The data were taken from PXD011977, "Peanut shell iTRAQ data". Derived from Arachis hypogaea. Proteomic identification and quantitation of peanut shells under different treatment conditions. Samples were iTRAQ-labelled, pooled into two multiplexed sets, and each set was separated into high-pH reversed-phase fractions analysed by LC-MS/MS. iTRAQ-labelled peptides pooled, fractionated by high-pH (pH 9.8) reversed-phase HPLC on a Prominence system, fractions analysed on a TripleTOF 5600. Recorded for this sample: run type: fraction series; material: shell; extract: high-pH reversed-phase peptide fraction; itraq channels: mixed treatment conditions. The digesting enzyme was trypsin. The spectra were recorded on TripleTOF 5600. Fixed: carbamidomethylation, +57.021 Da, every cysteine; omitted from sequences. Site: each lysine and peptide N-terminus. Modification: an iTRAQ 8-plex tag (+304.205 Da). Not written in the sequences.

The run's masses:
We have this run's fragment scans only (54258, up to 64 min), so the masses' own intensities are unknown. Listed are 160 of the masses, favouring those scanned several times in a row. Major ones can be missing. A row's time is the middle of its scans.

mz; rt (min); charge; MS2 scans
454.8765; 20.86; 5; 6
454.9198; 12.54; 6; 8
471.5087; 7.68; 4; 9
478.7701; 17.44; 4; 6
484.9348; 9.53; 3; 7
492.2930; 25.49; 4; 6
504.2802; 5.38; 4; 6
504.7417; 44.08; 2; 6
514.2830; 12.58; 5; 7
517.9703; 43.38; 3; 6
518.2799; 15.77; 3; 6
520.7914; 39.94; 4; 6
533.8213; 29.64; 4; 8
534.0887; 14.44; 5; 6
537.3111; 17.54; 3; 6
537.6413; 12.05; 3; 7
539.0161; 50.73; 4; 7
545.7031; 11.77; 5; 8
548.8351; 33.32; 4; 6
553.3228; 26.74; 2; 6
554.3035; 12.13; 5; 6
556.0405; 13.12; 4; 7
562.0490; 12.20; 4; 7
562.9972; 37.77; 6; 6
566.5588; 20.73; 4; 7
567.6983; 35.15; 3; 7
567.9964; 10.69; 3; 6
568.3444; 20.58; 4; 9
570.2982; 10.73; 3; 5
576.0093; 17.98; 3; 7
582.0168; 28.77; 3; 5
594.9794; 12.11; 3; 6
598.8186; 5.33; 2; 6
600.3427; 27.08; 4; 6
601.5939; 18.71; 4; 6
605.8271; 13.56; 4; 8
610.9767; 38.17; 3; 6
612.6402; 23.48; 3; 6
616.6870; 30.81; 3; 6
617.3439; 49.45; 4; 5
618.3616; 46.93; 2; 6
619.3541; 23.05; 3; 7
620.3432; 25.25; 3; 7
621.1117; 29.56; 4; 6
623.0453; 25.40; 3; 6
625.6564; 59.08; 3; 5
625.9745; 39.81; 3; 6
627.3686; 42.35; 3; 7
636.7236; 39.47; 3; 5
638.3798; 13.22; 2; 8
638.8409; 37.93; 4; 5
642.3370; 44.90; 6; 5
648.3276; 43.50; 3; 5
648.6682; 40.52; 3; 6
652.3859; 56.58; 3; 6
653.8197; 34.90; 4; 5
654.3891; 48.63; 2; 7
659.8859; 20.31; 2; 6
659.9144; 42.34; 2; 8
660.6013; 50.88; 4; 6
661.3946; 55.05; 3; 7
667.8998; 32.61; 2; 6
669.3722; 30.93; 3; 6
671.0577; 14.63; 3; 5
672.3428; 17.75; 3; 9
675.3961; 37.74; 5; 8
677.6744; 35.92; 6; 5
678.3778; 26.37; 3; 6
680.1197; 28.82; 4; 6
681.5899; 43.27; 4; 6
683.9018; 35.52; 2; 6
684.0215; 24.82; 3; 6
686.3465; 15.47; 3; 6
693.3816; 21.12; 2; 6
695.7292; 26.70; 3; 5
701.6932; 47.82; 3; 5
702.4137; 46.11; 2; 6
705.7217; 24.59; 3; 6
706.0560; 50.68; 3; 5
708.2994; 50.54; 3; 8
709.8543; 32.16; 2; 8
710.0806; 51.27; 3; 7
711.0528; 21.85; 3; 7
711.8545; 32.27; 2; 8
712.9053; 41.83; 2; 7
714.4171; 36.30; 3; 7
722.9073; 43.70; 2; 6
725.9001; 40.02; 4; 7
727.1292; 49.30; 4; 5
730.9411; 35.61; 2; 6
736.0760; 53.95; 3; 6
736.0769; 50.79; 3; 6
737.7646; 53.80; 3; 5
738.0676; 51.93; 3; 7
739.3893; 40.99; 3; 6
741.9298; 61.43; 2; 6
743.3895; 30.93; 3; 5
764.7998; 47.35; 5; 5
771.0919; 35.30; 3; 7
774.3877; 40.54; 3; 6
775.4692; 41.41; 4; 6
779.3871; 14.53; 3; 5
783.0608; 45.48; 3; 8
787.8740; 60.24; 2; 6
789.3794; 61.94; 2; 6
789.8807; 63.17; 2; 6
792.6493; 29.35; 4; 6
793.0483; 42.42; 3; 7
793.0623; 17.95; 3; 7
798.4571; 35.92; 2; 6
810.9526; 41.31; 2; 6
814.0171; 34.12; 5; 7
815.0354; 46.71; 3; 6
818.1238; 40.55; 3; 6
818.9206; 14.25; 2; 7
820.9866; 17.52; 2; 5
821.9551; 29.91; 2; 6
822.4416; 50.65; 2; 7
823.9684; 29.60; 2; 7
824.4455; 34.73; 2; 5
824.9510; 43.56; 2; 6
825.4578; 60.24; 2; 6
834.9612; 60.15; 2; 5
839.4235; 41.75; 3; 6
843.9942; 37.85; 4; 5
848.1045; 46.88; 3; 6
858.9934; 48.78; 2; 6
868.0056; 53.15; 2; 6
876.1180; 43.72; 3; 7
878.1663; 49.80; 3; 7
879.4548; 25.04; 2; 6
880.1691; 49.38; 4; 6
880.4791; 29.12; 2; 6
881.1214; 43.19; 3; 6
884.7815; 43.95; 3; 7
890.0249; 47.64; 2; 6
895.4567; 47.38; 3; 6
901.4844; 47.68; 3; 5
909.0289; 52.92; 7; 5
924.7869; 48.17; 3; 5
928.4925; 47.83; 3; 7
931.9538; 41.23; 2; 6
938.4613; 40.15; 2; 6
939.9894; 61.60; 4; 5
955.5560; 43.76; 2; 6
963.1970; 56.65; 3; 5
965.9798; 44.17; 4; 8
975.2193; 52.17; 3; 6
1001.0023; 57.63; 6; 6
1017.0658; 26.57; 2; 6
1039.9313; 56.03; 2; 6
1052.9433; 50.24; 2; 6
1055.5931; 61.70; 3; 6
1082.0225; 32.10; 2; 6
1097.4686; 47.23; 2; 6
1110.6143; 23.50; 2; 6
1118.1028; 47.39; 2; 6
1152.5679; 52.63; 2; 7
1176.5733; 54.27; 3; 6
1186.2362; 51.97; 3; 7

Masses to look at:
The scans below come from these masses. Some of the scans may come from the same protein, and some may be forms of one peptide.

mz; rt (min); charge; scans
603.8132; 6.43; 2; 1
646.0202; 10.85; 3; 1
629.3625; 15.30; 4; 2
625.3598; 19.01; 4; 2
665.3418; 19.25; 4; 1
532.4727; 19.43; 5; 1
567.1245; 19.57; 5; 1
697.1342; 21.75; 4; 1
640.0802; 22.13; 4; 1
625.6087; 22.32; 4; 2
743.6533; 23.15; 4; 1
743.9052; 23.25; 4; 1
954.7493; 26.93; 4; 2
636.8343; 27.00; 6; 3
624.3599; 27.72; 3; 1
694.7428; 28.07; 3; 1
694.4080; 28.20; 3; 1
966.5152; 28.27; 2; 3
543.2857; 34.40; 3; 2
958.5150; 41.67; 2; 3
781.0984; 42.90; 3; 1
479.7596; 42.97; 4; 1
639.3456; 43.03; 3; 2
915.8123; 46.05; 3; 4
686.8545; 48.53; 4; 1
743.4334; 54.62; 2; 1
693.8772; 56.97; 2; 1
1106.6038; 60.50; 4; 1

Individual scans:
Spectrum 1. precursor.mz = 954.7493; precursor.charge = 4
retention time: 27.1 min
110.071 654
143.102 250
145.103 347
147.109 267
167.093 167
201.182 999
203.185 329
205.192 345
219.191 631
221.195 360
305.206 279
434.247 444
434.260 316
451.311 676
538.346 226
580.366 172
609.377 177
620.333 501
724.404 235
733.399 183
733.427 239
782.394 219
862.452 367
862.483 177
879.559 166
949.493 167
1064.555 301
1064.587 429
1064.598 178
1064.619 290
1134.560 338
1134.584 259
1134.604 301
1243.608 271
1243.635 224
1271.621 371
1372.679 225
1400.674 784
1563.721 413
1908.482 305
Shortlist:
1. EWLESQGHEYIVTDDKEGPDSVLEK, 99%
Source protein: Formate dehydrogenase, mitochondrial (Ahy_A05g022553, A0A444Z225)
What each peak is: {"110.071": "imm(H)", "434.260": "b1", "451.311": "y1", "580.366": "y2", "620.333": "b2", "733.427": "b3", "862.452": "b4", "879.559": "y5", "949.493": "b5", "1134.584": "b7", "1243.635": "a8", "1271.621": "b8", "1372.679": "a9", "1400.674": "b9", "1563.721": "b10", "1908.482": "parent^2"}

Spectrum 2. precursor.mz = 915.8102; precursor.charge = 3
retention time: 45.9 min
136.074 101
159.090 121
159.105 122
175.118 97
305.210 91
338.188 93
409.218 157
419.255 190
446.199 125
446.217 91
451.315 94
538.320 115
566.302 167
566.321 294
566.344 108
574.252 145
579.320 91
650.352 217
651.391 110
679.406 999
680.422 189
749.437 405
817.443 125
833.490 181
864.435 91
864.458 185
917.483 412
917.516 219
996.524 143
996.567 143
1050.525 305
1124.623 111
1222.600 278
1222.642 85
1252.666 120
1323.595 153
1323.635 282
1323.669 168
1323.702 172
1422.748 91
Shortlist:
1. NFLPGYQQAVTGDWN[+0.9840]VAGIAYR, 99%
Source protein: Formate dehydrogenase, mitochondrial (Ahy_A05g022553, A0A444Z225)
What each peak is: {"136.074": "imm(Y)", "159.090": "imm(W)", "175.118": "y1", "305.210": "tag ion", "338.188": "y2", "409.218": "y3", "419.255": "b1", "538.320": "a2", "566.321": "b2", "579.320": "y5", "650.352": "y6", "679.406": "b3", "749.437": "y7", "833.490": "b5", "864.458": "y8", "1050.525": "y9", "1124.623": "b7", "1222.600": "y11", "1252.666": "b8", "1323.635": "y12", "1323.702": "b9", "1422.748": "b10"}

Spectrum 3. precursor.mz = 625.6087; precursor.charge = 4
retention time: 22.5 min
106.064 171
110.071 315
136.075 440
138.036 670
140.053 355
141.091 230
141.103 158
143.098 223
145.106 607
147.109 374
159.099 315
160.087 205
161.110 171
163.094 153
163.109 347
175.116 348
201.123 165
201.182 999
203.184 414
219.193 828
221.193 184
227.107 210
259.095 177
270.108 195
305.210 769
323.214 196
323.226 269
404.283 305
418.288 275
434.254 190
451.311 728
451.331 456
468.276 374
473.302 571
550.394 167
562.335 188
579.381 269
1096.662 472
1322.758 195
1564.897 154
Shortlist:
1. LKMDPELEN[+0.9840]QIGAK, 30%
2. LKMDPELENQ[+0.9840]IGAK, 10%
Source protein: Formate dehydrogenase, mitochondrial (Ahy_A05g022553, A0A444Z225), if the peptide is right
What each peak is under the best match: {"305.210": "tag ion", "451.311": "y1", "468.276": "y6^2", "579.381": "y3", "1096.662": "b4", "1322.758": "b6", "1564.897": "b8"}

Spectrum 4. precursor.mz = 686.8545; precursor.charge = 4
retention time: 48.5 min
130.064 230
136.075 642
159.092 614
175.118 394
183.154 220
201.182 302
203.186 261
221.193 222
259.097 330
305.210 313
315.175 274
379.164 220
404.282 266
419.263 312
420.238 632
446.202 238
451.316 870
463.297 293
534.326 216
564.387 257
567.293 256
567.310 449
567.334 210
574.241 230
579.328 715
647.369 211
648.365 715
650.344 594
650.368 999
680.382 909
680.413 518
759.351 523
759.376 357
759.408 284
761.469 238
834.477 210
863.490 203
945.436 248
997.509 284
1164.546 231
Against scan 2, the neutral mass is about 1.02 Da lighter. The peaks in common include scan 2's b1, y1, y5 and y6.
Shortlist:
1. NFLPGYQQAVTGDWNVAGIAYR, 60%
Source protein: Formate dehydrogenase, mitochondrial (Ahy_A05g022553, A0A444Z225), if the peptide is right
What each peak is: {"136.075": "imm(Y)", "159.092": "imm(W)", "175.118": "y1", "419.263": "b1", "579.328": "y5", "650.368": "y6", "863.490": "y8"}

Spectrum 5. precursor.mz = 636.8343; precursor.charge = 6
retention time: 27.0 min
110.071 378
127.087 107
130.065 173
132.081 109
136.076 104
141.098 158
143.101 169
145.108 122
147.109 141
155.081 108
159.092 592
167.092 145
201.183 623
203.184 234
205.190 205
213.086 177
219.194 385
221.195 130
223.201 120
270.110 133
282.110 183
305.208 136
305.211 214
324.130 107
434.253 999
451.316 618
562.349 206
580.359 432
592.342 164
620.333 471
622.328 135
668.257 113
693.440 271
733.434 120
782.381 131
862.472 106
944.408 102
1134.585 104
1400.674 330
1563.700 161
Same neutral mass as scan 1, in a different charge state and at about the same time. The peaks in common include scan 1's b1, b2, b4, b7, b9, y1 and y2.
Shortlist:
1. EWLESQGHEYIVTDDKEGPDSVLEK, 90%
Source protein: Formate dehydrogenase, mitochondrial (Ahy_A05g022553, A0A444Z225)
What each peak is: {"110.071": "imm(H)", "127.087": "GP-CO internal", "136.076": "imm(Y)", "155.081": "GP internal", "159.092": "imm(W)", "213.086": "PD internal", "270.110": "GPD internal", "305.211": "tag ion", "324.130": "GHE internal", "434.253": "b1", "451.316": "y1", "562.349": "y2-H2O", "580.359": "y2", "592.342": "a2", "620.333": "b2", "693.440": "y3", "782.381": "b10^2", "862.472": "b4", "1134.585": "b7", "1400.674": "b9"}

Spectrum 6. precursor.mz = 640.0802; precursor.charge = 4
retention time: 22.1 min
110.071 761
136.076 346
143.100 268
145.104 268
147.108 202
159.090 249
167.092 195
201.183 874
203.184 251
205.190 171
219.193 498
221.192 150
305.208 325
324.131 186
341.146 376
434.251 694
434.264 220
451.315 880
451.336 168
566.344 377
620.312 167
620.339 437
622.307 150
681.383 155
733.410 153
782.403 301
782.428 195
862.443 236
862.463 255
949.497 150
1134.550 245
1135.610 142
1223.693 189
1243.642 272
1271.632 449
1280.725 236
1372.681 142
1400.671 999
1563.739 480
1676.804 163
Relative to scan 5, the neutral mass is about 1258.67 Da lighter. Recurring here: that scan's b1, b2, b4, b9 and y1.
Shortlist:
1. EWLESQGHEYIVTDDK, 99%
Source protein: Formate dehydrogenase, mitochondrial (Ahy_A05g022553, A0A444Z225)
What each peak is: {"110.071": "imm(H)", "136.076": "imm(Y)", "159.090": "imm(W)", "324.131": "GHE internal", "434.251": "b1", "451.315": "y1", "566.344": "y2", "620.339": "b2", "681.383": "y3", "733.410": "b3", "782.428": "y4", "862.463": "b4", "949.497": "b5", "1243.642": "a8", "1271.632": "b8", "1372.681": "a9", "1400.671": "b9", "1563.739": "b10", "1676.804": "b11"}

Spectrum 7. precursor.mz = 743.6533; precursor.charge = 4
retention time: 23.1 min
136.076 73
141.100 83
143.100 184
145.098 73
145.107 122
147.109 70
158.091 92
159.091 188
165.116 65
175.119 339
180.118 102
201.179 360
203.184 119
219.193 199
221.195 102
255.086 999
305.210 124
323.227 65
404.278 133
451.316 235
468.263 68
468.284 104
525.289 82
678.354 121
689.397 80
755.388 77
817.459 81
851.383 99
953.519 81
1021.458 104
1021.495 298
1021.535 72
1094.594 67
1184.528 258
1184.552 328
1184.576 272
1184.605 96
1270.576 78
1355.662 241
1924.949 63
Shortlist:
1. VVADAGHSANEPGITAELVAANEK, 90%
Source protein: Proline iminopeptidase (Ahy_A10g050906, A0A445BAT6)
What each peak is: {"305.210": "tag ion", "404.278": "b1", "451.316": "y1", "468.284": "y6^2", "678.354": "b11^2", "689.397": "b4", "755.388": "b13^2", "817.459": "b6", "1094.594": "b9-H2O", "1355.662": "b11"}

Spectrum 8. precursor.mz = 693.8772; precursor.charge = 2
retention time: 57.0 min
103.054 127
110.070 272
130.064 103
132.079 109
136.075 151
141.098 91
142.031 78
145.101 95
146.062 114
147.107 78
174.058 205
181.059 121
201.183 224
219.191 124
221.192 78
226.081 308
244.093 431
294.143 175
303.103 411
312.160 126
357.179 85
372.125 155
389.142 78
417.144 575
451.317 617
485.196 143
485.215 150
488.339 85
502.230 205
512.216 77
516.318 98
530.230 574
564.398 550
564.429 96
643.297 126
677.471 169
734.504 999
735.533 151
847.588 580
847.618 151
Shortlist: unidentified

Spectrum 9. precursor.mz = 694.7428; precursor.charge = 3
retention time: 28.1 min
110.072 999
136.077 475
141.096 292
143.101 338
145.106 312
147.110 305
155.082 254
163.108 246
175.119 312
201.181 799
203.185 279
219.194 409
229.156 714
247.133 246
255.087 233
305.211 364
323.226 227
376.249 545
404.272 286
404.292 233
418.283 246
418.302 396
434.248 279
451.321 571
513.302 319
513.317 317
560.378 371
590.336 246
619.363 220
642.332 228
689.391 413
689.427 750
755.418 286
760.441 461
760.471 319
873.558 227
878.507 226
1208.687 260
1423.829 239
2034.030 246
Shortlist:
1. IAAEAIPGSVLITTAHGR via the M+1 peak, 80%
Source protein: Delta(3)-Delta(2)-enoyl-CoA isomerase (Ahy_B10g101006, A0A444WY93), if the peptide is right
What each peak is: {"110.072": "imm(H)", "175.119": "y1", "418.302": "b1", "560.378": "b3", "642.332": "y6", "689.427": "b4", "755.418": "y7", "760.441": "b5", "1208.687": "y12"}

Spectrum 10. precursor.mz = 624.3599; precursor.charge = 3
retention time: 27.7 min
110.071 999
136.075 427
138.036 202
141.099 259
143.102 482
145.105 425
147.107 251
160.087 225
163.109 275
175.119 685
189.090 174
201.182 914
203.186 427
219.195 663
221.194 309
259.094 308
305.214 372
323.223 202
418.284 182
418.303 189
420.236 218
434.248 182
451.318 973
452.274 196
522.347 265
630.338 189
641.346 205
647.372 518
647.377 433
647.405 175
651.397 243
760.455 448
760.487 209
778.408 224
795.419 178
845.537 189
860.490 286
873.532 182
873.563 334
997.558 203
Shortlist:
1. RADLIHTAATILDR via the M+1 peak, 40%
2. LVSVVAAASTYSSRR, 5%
Source protein: RNA helicase (Ahy_A02g005841, A0A445E8L3), if the peptide is right
What each peak is under the best match: {"110.071": "imm(H)", "175.119": "y1", "305.214": "tag ion", "647.377": "b3", "760.455": "b4", "860.490": "y8", "873.532": "b5", "997.558": "y9"}

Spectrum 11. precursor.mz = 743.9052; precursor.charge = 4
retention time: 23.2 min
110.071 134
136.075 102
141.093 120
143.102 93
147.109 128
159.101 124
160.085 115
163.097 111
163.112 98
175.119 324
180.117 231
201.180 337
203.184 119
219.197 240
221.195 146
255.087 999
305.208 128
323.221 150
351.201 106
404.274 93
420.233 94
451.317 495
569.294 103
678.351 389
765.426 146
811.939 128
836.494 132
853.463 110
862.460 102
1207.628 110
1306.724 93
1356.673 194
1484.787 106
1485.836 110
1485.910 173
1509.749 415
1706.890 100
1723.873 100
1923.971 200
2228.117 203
Shortlist:
1. VVADAGHSANEPGITAELVAANEK via the M+1 peak, 80%
Source protein: Proline iminopeptidase (Ahy_A10g050906, A0A445BAT6), if the peptide is right
What each peak is: {"110.071": "imm(H)", "404.274": "b1", "451.317": "y1", "569.294": "PGITAE internal", "678.351": "b11^2", "765.426": "y4", "811.939": "b14^2", "836.494": "y5", "862.460": "b15^2", "1509.749": "b13", "1706.890": "b15-NH3", "1723.873": "b15", "1923.971": "b17"}

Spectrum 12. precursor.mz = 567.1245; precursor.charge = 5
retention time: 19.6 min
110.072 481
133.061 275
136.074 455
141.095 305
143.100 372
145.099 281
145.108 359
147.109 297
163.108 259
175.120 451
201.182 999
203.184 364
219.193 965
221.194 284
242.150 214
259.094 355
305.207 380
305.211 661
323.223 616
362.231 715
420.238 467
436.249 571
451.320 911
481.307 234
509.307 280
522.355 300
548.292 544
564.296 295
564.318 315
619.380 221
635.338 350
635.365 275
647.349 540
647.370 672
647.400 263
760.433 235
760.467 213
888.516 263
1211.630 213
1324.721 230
Shortlist:
1. MQAMTKPTYTAIVQHAK, 90%
Source protein: RNA helicase (Ahy_A02g005841, A0A445E8L3)
What each peak is: {"110.072": "imm(H)", "136.074": "imm(Y)", "305.211": "tag ion", "436.249": "b1", "451.320": "y1", "522.355": "y2", "564.318": "b2", "635.338": "b3"}

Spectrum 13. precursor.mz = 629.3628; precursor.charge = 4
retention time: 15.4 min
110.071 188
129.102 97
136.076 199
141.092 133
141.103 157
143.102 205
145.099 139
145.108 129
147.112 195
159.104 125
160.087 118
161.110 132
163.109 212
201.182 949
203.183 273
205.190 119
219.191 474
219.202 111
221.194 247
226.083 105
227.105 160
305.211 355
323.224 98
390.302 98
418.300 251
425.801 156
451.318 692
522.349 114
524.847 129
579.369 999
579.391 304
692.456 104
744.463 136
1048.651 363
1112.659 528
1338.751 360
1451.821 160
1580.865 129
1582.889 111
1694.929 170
Shortlist:
1. LKM[+15.9949]DPELENQIGAK, 99%
Source protein: Formate dehydrogenase, mitochondrial (Ahy_A05g022553, A0A444Z225)
What each peak is: {"305.211": "tag ion", "390.302": "a1", "418.300": "b1", "425.801": "b2^2", "451.318": "y1", "522.349": "y2", "579.369": "y3", "692.456": "y4", "1048.651": "b4-CH4SO", "1112.659": "b4", "1338.751": "b6", "1451.821": "b7", "1580.865": "b8", "1694.929": "b9"}

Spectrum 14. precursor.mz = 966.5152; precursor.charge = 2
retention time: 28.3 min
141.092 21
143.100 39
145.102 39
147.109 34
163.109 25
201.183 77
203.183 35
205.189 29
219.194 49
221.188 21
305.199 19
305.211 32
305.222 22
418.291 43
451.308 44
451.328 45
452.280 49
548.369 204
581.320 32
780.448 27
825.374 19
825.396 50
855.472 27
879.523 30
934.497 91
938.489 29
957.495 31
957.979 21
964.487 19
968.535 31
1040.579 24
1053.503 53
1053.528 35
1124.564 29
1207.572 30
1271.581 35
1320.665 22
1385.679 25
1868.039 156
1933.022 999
Shortlist:
1. FEEDLDAM[+15.9949]LPK, 99%
Source protein: Formate dehydrogenase, mitochondrial (Ahy_A05g022553, A0A444Z225)
What each peak is: {"305.211": "tag ion", "452.280": "b1", "548.369": "y2", "581.320": "b2", "825.396": "b4", "879.523": "y5", "938.489": "b5", "957.495": "parent-H2O^2", "1053.503": "b6", "1207.572": "b8-CH4SO", "1271.581": "b8", "1320.665": "b9-CH4SO"}

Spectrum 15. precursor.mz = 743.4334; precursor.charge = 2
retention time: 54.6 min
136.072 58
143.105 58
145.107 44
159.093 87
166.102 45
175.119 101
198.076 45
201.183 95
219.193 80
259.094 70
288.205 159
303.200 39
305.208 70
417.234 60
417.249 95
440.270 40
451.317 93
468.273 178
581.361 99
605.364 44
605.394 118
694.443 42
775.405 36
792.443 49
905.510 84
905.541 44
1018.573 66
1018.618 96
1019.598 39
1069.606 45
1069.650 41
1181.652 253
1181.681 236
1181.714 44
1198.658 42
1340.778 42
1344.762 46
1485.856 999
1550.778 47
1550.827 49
Shortlist:
1. YLLFIDELR, 99%
Source protein: AAA+ ATPase domain-containing protein (Ahy_A07g032903, A0A445C7Y3)
What each peak is: {"175.119": "y1", "288.205": "y2", "417.249": "y3", "468.273": "b1", "581.361": "b2", "694.443": "b3", "775.405": "y6-NH3", "905.510": "y7", "1018.573": "y8", "1069.606": "b6", "1198.658": "b7", "1485.856": "parent"}

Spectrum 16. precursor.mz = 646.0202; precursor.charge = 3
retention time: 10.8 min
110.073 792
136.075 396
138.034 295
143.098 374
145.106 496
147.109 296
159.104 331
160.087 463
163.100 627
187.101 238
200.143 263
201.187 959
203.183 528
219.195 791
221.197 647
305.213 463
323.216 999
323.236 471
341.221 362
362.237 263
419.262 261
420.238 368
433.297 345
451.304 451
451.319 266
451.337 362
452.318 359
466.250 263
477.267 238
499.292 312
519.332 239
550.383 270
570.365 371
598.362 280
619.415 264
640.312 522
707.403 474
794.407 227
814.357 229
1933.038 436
Shortlist: none found

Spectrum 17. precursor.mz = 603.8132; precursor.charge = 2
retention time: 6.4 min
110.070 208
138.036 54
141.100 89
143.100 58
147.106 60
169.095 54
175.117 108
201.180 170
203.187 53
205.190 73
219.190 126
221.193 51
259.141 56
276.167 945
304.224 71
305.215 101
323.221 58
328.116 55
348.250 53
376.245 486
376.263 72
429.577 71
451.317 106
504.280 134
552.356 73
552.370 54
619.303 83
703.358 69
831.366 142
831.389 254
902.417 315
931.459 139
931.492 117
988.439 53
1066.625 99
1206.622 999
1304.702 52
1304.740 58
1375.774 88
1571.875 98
Shortlist:
1. APDDLDTR, 99%
Source protein: D-3-phosphoglycerate dehydrogenase (Ahy_B09g099960, A0A444XV99)
What each peak is: {"175.117": "y1", "259.141": "y2-NH3", "276.167": "y2", "305.215": "tag ion", "328.116": "PDD internal", "348.250": "a1", "376.245": "b1", "504.280": "y4", "619.303": "y5", "703.358": "b4", "831.389": "y7", "931.459": "b6", "1206.622": "parent"}

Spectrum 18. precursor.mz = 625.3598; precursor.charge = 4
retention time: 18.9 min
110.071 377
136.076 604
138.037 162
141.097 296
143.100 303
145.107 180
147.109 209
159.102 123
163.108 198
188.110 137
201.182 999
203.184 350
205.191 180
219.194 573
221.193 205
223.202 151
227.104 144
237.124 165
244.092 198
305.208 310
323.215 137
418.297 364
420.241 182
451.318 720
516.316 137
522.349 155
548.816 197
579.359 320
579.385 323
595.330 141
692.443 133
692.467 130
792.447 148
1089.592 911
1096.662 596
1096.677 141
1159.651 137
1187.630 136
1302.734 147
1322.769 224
Relative to scan 13, the neutral mass is about 16.01 Da lighter. Shared peaks include scan 13's b1, y1, y2 and y4. Moved by the same mass: that scan's b4 to 1096.662.
Shortlist:
1. LKMDPELENQIGAK, 90%
Source protein: Formate dehydrogenase, mitochondrial (Ahy_A05g022553, A0A444Z225)
What each peak is: {"418.297": "b1", "451.318": "y1", "522.349": "y2", "579.385": "y3", "692.467": "y4", "1096.662": "b4", "1159.651": "y8-NH3", "1322.769": "b6"}

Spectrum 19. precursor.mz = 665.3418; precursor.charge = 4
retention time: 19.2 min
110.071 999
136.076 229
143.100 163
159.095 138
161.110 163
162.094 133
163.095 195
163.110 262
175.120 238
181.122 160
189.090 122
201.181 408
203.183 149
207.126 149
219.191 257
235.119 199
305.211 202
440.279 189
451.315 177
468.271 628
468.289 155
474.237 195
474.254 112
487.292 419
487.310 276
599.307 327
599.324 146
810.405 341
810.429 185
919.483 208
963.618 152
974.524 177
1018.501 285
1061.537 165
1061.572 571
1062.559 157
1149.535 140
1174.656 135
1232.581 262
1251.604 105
Shortlist:
1. YMPNHAMTPHISGTTIDAQLR, 99%
Source protein: Formate dehydrogenase, mitochondrial (Ahy_A05g022553, A0A444Z225)
What each peak is: {"110.071": "imm(H)", "136.076": "imm(Y)", "175.120": "y1", "235.119": "PH internal", "305.211": "tag ion", "440.279": "a1", "468.271": "b1", "474.237": "b5^2", "487.292": "y4", "599.324": "b2", "810.405": "b4", "974.524": "y9", "1018.501": "b6", "1061.572": "y10", "1149.535": "b7", "1174.656": "y11", "1232.581": "b8-H2O"}

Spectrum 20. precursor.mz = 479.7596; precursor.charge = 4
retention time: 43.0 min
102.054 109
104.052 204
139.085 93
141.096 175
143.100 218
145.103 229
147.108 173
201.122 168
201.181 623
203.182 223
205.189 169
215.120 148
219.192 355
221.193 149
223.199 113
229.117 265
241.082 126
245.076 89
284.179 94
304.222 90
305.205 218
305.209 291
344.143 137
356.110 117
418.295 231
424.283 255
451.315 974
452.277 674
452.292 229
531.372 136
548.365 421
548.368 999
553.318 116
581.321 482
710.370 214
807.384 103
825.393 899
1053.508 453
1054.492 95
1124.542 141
Relative to scan 14, this peptide measures about 16.01 Da lighter. Shared peaks include scan 14's b1, b2, b4, b6 and y2.
Shortlist:
1. FEEDLDAMLPK, 99%
Source protein: Formate dehydrogenase, mitochondrial (Ahy_A05g022553, A0A444Z225)
What each peak is: {"102.054": "imm(E)", "104.052": "imm(M)", "201.122": "DL-CO internal", "229.117": "DL internal", "245.076": "ED internal", "344.143": "DLD internal", "424.283": "a1", "451.315": "y1", "452.277": "b1", "548.368": "y2", "553.318": "a2", "581.321": "b2", "710.370": "b3", "807.384": "b4-H2O", "825.393": "b4", "1053.508": "b6", "1124.542": "b7"}

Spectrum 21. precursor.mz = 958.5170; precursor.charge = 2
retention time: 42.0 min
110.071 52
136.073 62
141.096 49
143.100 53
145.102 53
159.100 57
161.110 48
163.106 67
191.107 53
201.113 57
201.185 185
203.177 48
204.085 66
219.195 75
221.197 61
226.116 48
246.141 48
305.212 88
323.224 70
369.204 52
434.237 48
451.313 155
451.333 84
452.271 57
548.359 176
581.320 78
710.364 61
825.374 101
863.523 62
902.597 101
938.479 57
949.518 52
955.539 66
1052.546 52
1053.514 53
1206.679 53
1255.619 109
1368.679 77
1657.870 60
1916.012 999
The same neutral mass as scan 20, at another charge. The peaks in common include scan 20's b2, b3, b6 and y1.
Shortlist:
1. FEEDLDAMLPK, 99%
Source protein: Formate dehydrogenase, mitochondrial (Ahy_A05g022553, A0A444Z225)
What each peak is: {"305.212": "tag ion", "451.313": "y1", "581.320": "b2", "710.364": "b3", "863.523": "y5", "938.479": "b5", "949.518": "parent-H2O^2", "1053.514": "b6", "1206.679": "y8", "1368.679": "b9"}

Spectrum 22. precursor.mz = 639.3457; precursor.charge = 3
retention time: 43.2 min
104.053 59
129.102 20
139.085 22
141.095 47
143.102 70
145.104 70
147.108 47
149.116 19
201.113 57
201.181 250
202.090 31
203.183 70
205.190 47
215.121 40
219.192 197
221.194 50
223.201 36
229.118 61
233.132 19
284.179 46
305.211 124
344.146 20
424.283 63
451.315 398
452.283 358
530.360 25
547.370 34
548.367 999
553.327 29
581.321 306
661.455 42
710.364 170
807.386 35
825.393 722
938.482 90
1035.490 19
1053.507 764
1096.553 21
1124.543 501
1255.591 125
Same neutral mass as scan 21, at another charge. Recurring here: scan 21's b2, b3, b5, b6 and y1.
Shortlist:
1. FEEDLDAMLPK, 99%
Source protein: Formate dehydrogenase, mitochondrial (Ahy_A05g022553, A0A444Z225)
What each peak is: {"104.053": "imm(M)", "229.118": "DL internal", "305.211": "tag ion", "344.146": "DLD internal", "424.283": "a1", "451.315": "y1", "452.283": "b1", "530.360": "y2-H2O", "548.367": "y2", "553.327": "a2", "581.321": "b2", "661.455": "y3", "710.364": "b3", "807.386": "b4-H2O", "825.393": "b4", "938.482": "b5", "1035.490": "b6-H2O", "1053.507": "b6", "1096.553": "a7", "1124.543": "b7", "1255.591": "b8"}

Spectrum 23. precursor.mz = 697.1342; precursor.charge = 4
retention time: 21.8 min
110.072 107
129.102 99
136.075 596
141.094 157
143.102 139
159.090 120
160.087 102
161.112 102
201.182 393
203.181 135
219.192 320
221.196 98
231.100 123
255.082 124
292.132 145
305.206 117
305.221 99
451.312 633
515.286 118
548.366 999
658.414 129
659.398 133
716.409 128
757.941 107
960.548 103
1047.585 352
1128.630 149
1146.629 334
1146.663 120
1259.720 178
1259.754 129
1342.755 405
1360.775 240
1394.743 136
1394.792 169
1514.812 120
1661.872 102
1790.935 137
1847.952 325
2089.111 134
Shortlist:
1. RLQEESVLTATEEGVYQPK, 99%
Source protein: RNA helicase (Ahy_A02g005841, A0A445E8L3)
What each peak is: {"136.075": "imm(Y)", "451.312": "y1", "515.286": "b6-H2O^2", "548.366": "y2", "658.414": "y3-H2O", "659.398": "y3-NH3", "716.409": "b10^2", "757.941": "b11-H2O^2", "960.548": "b5", "1047.585": "b6", "1128.630": "b7-H2O", "1146.629": "b7", "1259.720": "b8", "1342.755": "b9-H2O", "1360.775": "b9", "1661.872": "b12", "1790.935": "b13", "1847.952": "b14"}

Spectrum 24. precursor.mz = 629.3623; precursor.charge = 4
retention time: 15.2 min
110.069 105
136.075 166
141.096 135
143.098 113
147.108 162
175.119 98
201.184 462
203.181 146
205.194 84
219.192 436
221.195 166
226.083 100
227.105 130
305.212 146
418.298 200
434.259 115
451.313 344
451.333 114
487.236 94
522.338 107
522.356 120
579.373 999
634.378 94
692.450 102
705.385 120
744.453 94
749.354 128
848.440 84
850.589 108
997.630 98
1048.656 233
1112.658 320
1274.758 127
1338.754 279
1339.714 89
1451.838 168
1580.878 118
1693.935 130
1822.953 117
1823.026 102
Same precursor as scan 13 and at about the same time. Shared peaks include that scan's b4, b6, b7, b8, y1, y2, y3 and y4.
Shortlist:
1. LKM[+15.9949]DPELENQIGAK, 99%
Source protein: Formate dehydrogenase, mitochondrial (Ahy_A05g022553, A0A444Z225)
What each peak is: {"305.212": "tag ion", "418.298": "b1", "451.313": "y1", "522.356": "y2", "579.373": "y3", "692.450": "y4", "850.589": "b2", "997.630": "b3", "1048.656": "b4-CH4SO", "1112.658": "b4", "1274.758": "b6-CH4SO", "1338.754": "b6", "1451.838": "b7", "1580.878": "b8", "1822.953": "b10"}

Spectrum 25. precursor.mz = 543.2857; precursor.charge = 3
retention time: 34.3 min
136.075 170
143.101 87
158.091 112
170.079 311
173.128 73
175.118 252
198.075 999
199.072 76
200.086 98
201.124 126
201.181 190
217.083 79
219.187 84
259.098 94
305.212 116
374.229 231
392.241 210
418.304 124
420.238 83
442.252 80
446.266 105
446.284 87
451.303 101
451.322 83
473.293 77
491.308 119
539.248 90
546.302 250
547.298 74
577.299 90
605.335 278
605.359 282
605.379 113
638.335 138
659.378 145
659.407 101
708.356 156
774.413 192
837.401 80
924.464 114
Shortlist:
1. SVNVSEMMASLR, 99%
Source protein: C3H1-type domain-containing protein (Ahy_B03g064736, A0A445A094)
What each peak is: {"158.091": "y1-NH3", "175.118": "y1", "305.212": "tag ion", "392.241": "b1", "446.266": "y4", "473.293": "b2-H2O", "491.308": "b2", "577.299": "y5", "605.359": "b3", "708.356": "y6", "774.413": "b5-NH3", "837.401": "y7"}

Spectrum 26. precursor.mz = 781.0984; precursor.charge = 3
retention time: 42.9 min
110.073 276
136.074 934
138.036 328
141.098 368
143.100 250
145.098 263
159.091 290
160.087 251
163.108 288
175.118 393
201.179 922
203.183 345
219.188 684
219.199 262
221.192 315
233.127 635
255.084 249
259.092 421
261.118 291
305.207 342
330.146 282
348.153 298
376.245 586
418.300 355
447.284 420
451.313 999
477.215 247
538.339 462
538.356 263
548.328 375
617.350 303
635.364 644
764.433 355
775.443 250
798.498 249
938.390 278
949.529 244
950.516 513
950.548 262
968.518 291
Shortlist:
1. AATSFVSVPYSEFLSK, 99%
Source protein: AAA+ ATPase domain-containing protein (Ahy_A07g032903, A0A445C7Y3)
What each peak is: {"136.074": "imm(Y)", "348.153": "PYS internal", "376.245": "b1", "447.284": "b2", "451.313": "y1", "538.356": "y2", "548.328": "b3", "617.350": "b4-H2O", "635.364": "b4", "764.433": "b5-H2O", "798.498": "y4", "950.516": "b7-H2O", "968.518": "b7"}

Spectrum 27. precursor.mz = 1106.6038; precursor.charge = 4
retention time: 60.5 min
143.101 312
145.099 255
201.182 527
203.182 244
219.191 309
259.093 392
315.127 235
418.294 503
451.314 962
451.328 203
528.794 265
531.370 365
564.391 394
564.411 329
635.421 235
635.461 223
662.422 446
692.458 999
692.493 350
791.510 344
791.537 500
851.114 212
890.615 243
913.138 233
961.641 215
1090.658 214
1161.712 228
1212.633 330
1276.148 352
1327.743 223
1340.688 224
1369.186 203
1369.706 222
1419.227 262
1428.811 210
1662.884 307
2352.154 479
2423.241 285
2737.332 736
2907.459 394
Shortlist:
1. LIMHEQVTATPHLGASTMEAQEGVAIEIAEAVVGALK, 99%
Source protein: D-3-phosphoglycerate dehydrogenase (Ahy_B09g099960, A0A444XV99)
What each peak is: {"418.294": "b1", "451.314": "y1", "528.794": "b6^2", "564.411": "y2", "662.422": "b3", "692.458": "y4", "791.537": "y5", "851.114": "b21^3", "890.615": "y6", "913.138": "b23^3", "961.641": "y7", "1090.658": "y8", "1161.712": "y9", "1276.148": "b21^2", "1327.743": "b9", "1340.688": "b22^2", "1369.186": "b23^2", "1662.884": "b12", "2352.154": "b19", "2423.241": "b20", "2737.332": "b23", "2907.459": "b25"}

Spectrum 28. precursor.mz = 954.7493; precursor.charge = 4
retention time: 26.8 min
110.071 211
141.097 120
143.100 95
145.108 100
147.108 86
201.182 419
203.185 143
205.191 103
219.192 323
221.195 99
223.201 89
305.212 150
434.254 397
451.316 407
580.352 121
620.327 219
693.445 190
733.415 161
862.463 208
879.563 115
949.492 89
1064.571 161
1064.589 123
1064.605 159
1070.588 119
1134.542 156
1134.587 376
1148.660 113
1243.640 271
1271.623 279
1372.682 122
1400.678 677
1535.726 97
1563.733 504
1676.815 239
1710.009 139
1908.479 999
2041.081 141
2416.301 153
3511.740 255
The same precursor as scan 1 and at about the same time. The peaks in common include scan 1's b4, b5, b7, b8, b9, b10, y1 and y2.
Shortlist:
1. EWLESQGHEYIVTDDKEGPDSVLEK, 99%
Source protein: Formate dehydrogenase, mitochondrial (Ahy_A05g022553, A0A444Z225)
What each peak is: {"110.071": "imm(H)", "305.212": "tag ion", "434.254": "b1", "451.316": "y1", "580.352": "y2", "620.327": "b2", "693.445": "y3", "733.415": "b3", "862.463": "b4", "949.492": "b5", "1070.588": "y14^2", "1134.587": "b7", "1148.660": "y8", "1243.640": "a8", "1271.623": "b8", "1372.682": "a9", "1400.678": "b9", "1563.733": "b10", "1676.815": "b11", "1710.009": "y10", "1908.479": "parent^2", "2041.081": "y13", "2416.301": "y16"}

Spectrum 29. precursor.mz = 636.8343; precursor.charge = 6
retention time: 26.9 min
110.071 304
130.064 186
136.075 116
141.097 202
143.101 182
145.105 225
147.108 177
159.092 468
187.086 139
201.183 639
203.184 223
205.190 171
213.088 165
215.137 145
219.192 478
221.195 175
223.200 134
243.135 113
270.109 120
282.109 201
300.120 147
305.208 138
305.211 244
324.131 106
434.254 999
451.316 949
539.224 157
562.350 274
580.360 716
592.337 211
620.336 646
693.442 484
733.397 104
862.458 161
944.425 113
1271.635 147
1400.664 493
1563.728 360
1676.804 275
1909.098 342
Same precursor as scan 5 and at about the same time. The peaks in common include that scan's b1, b2, b4, b9, y1, y2 and y3.
Shortlist:
1. EWLESQGHEYIVTDDKEGPDSVLEK, 90%
Source protein: Formate dehydrogenase, mitochondrial (Ahy_A05g022553, A0A444Z225)
What each peak is: {"110.071": "imm(H)", "136.075": "imm(Y)", "159.092": "imm(W)", "213.088": "PD internal", "215.137": "LE-CO internal", "243.135": "LE internal", "270.109": "GPD internal", "282.109": "PDS-H2O internal", "300.120": "PDS internal", "305.211": "tag ion", "324.131": "GHE internal", "434.254": "b1", "451.316": "y1", "562.350": "y2-H2O", "580.360": "y2", "592.337": "a2", "620.336": "b2", "693.442": "y3", "862.458": "b4", "1271.635": "b8", "1400.664": "b9", "1563.728": "b10", "1676.804": "b11"}

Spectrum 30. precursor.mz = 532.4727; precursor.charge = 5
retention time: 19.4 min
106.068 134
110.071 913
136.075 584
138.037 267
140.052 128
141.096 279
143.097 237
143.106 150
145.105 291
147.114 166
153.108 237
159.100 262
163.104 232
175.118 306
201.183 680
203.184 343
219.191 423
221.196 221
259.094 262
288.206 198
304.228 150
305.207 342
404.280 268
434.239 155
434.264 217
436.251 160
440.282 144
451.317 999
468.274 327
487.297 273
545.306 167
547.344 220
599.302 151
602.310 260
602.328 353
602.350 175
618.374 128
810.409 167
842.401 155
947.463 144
The same neutral mass as scan 19, in a different charge state and at about the same time. The peaks in common include that scan's b1, b4, y1 and y4.
Shortlist:
1. YMPNHAMTPHISGTTIDAQLR, 90%
Source protein: Formate dehydrogenase, mitochondrial (Ahy_A05g022553, A0A444Z225)
What each peak is: {"110.071": "imm(H)", "136.075": "imm(Y)", "175.118": "y1", "440.282": "a1", "468.274": "b1", "487.297": "y4", "602.328": "y5", "810.409": "b4", "947.463": "b5"}

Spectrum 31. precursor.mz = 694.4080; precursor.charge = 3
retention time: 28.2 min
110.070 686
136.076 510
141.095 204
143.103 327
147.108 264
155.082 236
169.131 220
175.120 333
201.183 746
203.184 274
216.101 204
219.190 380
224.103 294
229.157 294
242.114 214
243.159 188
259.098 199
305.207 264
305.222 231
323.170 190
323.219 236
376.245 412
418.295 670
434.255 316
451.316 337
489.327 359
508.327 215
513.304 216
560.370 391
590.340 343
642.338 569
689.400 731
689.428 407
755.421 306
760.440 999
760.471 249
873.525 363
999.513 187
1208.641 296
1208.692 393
Shortlist:
1. IAAEAIPGSVLITTAHGR, 99%
Source protein: Delta(3)-Delta(2)-enoyl-CoA isomerase (Ahy_B10g101006, A0A444WY93)
What each peak is: {"110.070": "imm(H)", "155.082": "PG internal", "175.120": "y1", "224.103": "PGS-H2O internal", "242.114": "PGS internal", "418.295": "b1", "489.327": "b2", "560.370": "b3", "642.338": "y6", "689.400": "b4", "755.421": "y7", "760.440": "b5", "873.525": "b6", "1208.692": "y12"}

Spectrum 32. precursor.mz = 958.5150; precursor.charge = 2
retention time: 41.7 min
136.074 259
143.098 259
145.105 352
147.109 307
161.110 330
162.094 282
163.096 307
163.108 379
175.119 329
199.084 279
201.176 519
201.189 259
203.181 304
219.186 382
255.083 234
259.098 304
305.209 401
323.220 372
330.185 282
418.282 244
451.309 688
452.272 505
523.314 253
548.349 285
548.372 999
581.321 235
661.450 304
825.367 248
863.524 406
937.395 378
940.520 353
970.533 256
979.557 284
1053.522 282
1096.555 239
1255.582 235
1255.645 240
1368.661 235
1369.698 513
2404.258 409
Same neutral mass as scan 22, in a different charge state. Shared peaks include scan 22's b1, b2, b6, b8, y2 and y3.
Shortlist:
1. FEEDLDAMLPK, 99%
Source protein: Formate dehydrogenase, mitochondrial (Ahy_A05g022553, A0A444Z225)
What each peak is: {"305.209": "tag ion", "452.272": "b1", "548.372": "y2", "581.321": "b2", "661.450": "y3", "863.524": "y5", "1053.522": "b6", "1255.582": "b8", "1368.661": "b9"}

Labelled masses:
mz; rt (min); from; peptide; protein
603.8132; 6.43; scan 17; APDDLDTR; D-3-phosphoglycerate dehydrogenase (A0A444XV99)
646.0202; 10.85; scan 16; unknown; -
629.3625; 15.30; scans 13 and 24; LKM[+15.9949]DPELENQIGAK; Formate dehydrogenase, mitochondrial (A0A444Z225)
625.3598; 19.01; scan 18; LKMDPELENQIGAK; Formate dehydrogenase, mitochondrial (A0A444Z225)
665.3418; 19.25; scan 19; YMPNHAMTPHISGTTIDAQLR; Formate dehydrogenase, mitochondrial (A0A444Z225)
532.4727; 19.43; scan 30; YMPNHAMTPHISGTTIDAQLR; Formate dehydrogenase, mitochondrial (A0A444Z225)
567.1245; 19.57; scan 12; MQAMTKPTYTAIVQHAK; RNA helicase (A0A445E8L3)
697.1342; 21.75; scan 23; RLQEESVLTATEEGVYQPK; RNA helicase (A0A445E8L3)
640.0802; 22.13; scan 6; EWLESQGHEYIVTDDK; Formate dehydrogenase, mitochondrial (A0A444Z225)
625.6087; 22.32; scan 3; LKMDPELEN[+0.9840]QIGAK (only a guess); Formate dehydrogenase, mitochondrial (A0A444Z225), if the peptide is right
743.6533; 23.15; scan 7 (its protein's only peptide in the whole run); VVADAGHSANEPGITAELVAANEK; Proline iminopeptidase (A0A445BAT6) (rests on one peptide)
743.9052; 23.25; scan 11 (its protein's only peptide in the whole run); VVADAGHSANEPGITAELVAANEK via the M+1 peak (uncertain); Proline iminopeptidase (A0A445BAT6), if the peptide is right (rests on one peptide)
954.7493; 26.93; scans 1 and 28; EWLESQGHEYIVTDDKEGPDSVLEK; Formate dehydrogenase, mitochondrial (A0A444Z225)
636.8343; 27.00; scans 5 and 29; EWLESQGHEYIVTDDKEGPDSVLEK; Formate dehydrogenase, mitochondrial (A0A444Z225)
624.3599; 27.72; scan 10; RADLIHTAATILDR via the M+1 peak (only a guess); RNA helicase (A0A445E8L3), if the peptide is right
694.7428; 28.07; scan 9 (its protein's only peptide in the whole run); IAAEAIPGSVLITTAHGR via the M+1 peak (uncertain); Delta(3)-Delta(2)-enoyl-CoA isomerase (A0A444WY93), if the peptide is right (rests on one peptide)
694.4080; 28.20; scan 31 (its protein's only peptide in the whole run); IAAEAIPGSVLITTAHGR; Delta(3)-Delta(2)-enoyl-CoA isomerase (A0A444WY93) (rests on one peptide)
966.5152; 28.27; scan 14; FEEDLDAM[+15.9949]LPK; Formate dehydrogenase, mitochondrial (A0A444Z225)
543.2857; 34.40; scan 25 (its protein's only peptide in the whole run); SVNVSEMMASLR; C3H1-type domain-containing protein (A0A445A094) (rests on one peptide)
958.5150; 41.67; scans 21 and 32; FEEDLDAMLPK; Formate dehydrogenase, mitochondrial (A0A444Z225)
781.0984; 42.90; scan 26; AATSFVSVPYSEFLSK; AAA+ ATPase domain-containing protein (A0A445C7Y3)
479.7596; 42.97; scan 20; FEEDLDAMLPK; Formate dehydrogenase, mitochondrial (A0A444Z225)
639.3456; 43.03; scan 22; FEEDLDAMLPK; Formate dehydrogenase, mitochondrial (A0A444Z225)
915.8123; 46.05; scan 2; NFLPGYQQAVTGDWN[+0.9840]VAGIAYR; Formate dehydrogenase, mitochondrial (A0A444Z225)
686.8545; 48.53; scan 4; NFLPGYQQAVTGDWNVAGIAYR (uncertain); Formate dehydrogenase, mitochondrial (A0A444Z225), if the peptide is right
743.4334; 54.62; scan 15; YLLFIDELR; AAA+ ATPase domain-containing protein (A0A445C7Y3)
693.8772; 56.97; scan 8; unknown; -
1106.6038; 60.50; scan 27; LIMHEQVTATPHLGASTMEAQEGVAIEIAEAVVGALK; D-3-phosphoglycerate dehydrogenase (A0A444XV99)

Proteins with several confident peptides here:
- Scans 1, 2, 5, 6, 13, 14, 18, 19, 20, 21, 22, 24, 28, 29, 30 and 32: 6 peptides of Formate dehydrogenase, mitochondrial (Ahy_A05g022553, A0A444Z225). These scans cover residues 66-90, 169-190, 228-252 and 328-348 of its 383 residues. Scans 3 and 4 may belong here too.
- Scans 12 and 23: 2 peptides of RNA helicase (Ahy_A02g005841, A0A445E8L3). These scans cover residues 97-115 and 1647-1663 of its 2252 residues. Scan 10 may belong here too.
- Scans 15 and 26: 2 peptides of AAA+ ATPase domain-containing protein (Ahy_A07g032903, A0A445C7Y3). These scans cover residues 185-200 and 664-672 of its 831 residues.
- Scans 17 and 27: 2 peptides of D-3-phosphoglycerate dehydrogenase (Ahy_B09g099960, A0A444XV99). These scans cover residues 324-360 and 417-424 of its 599 residues.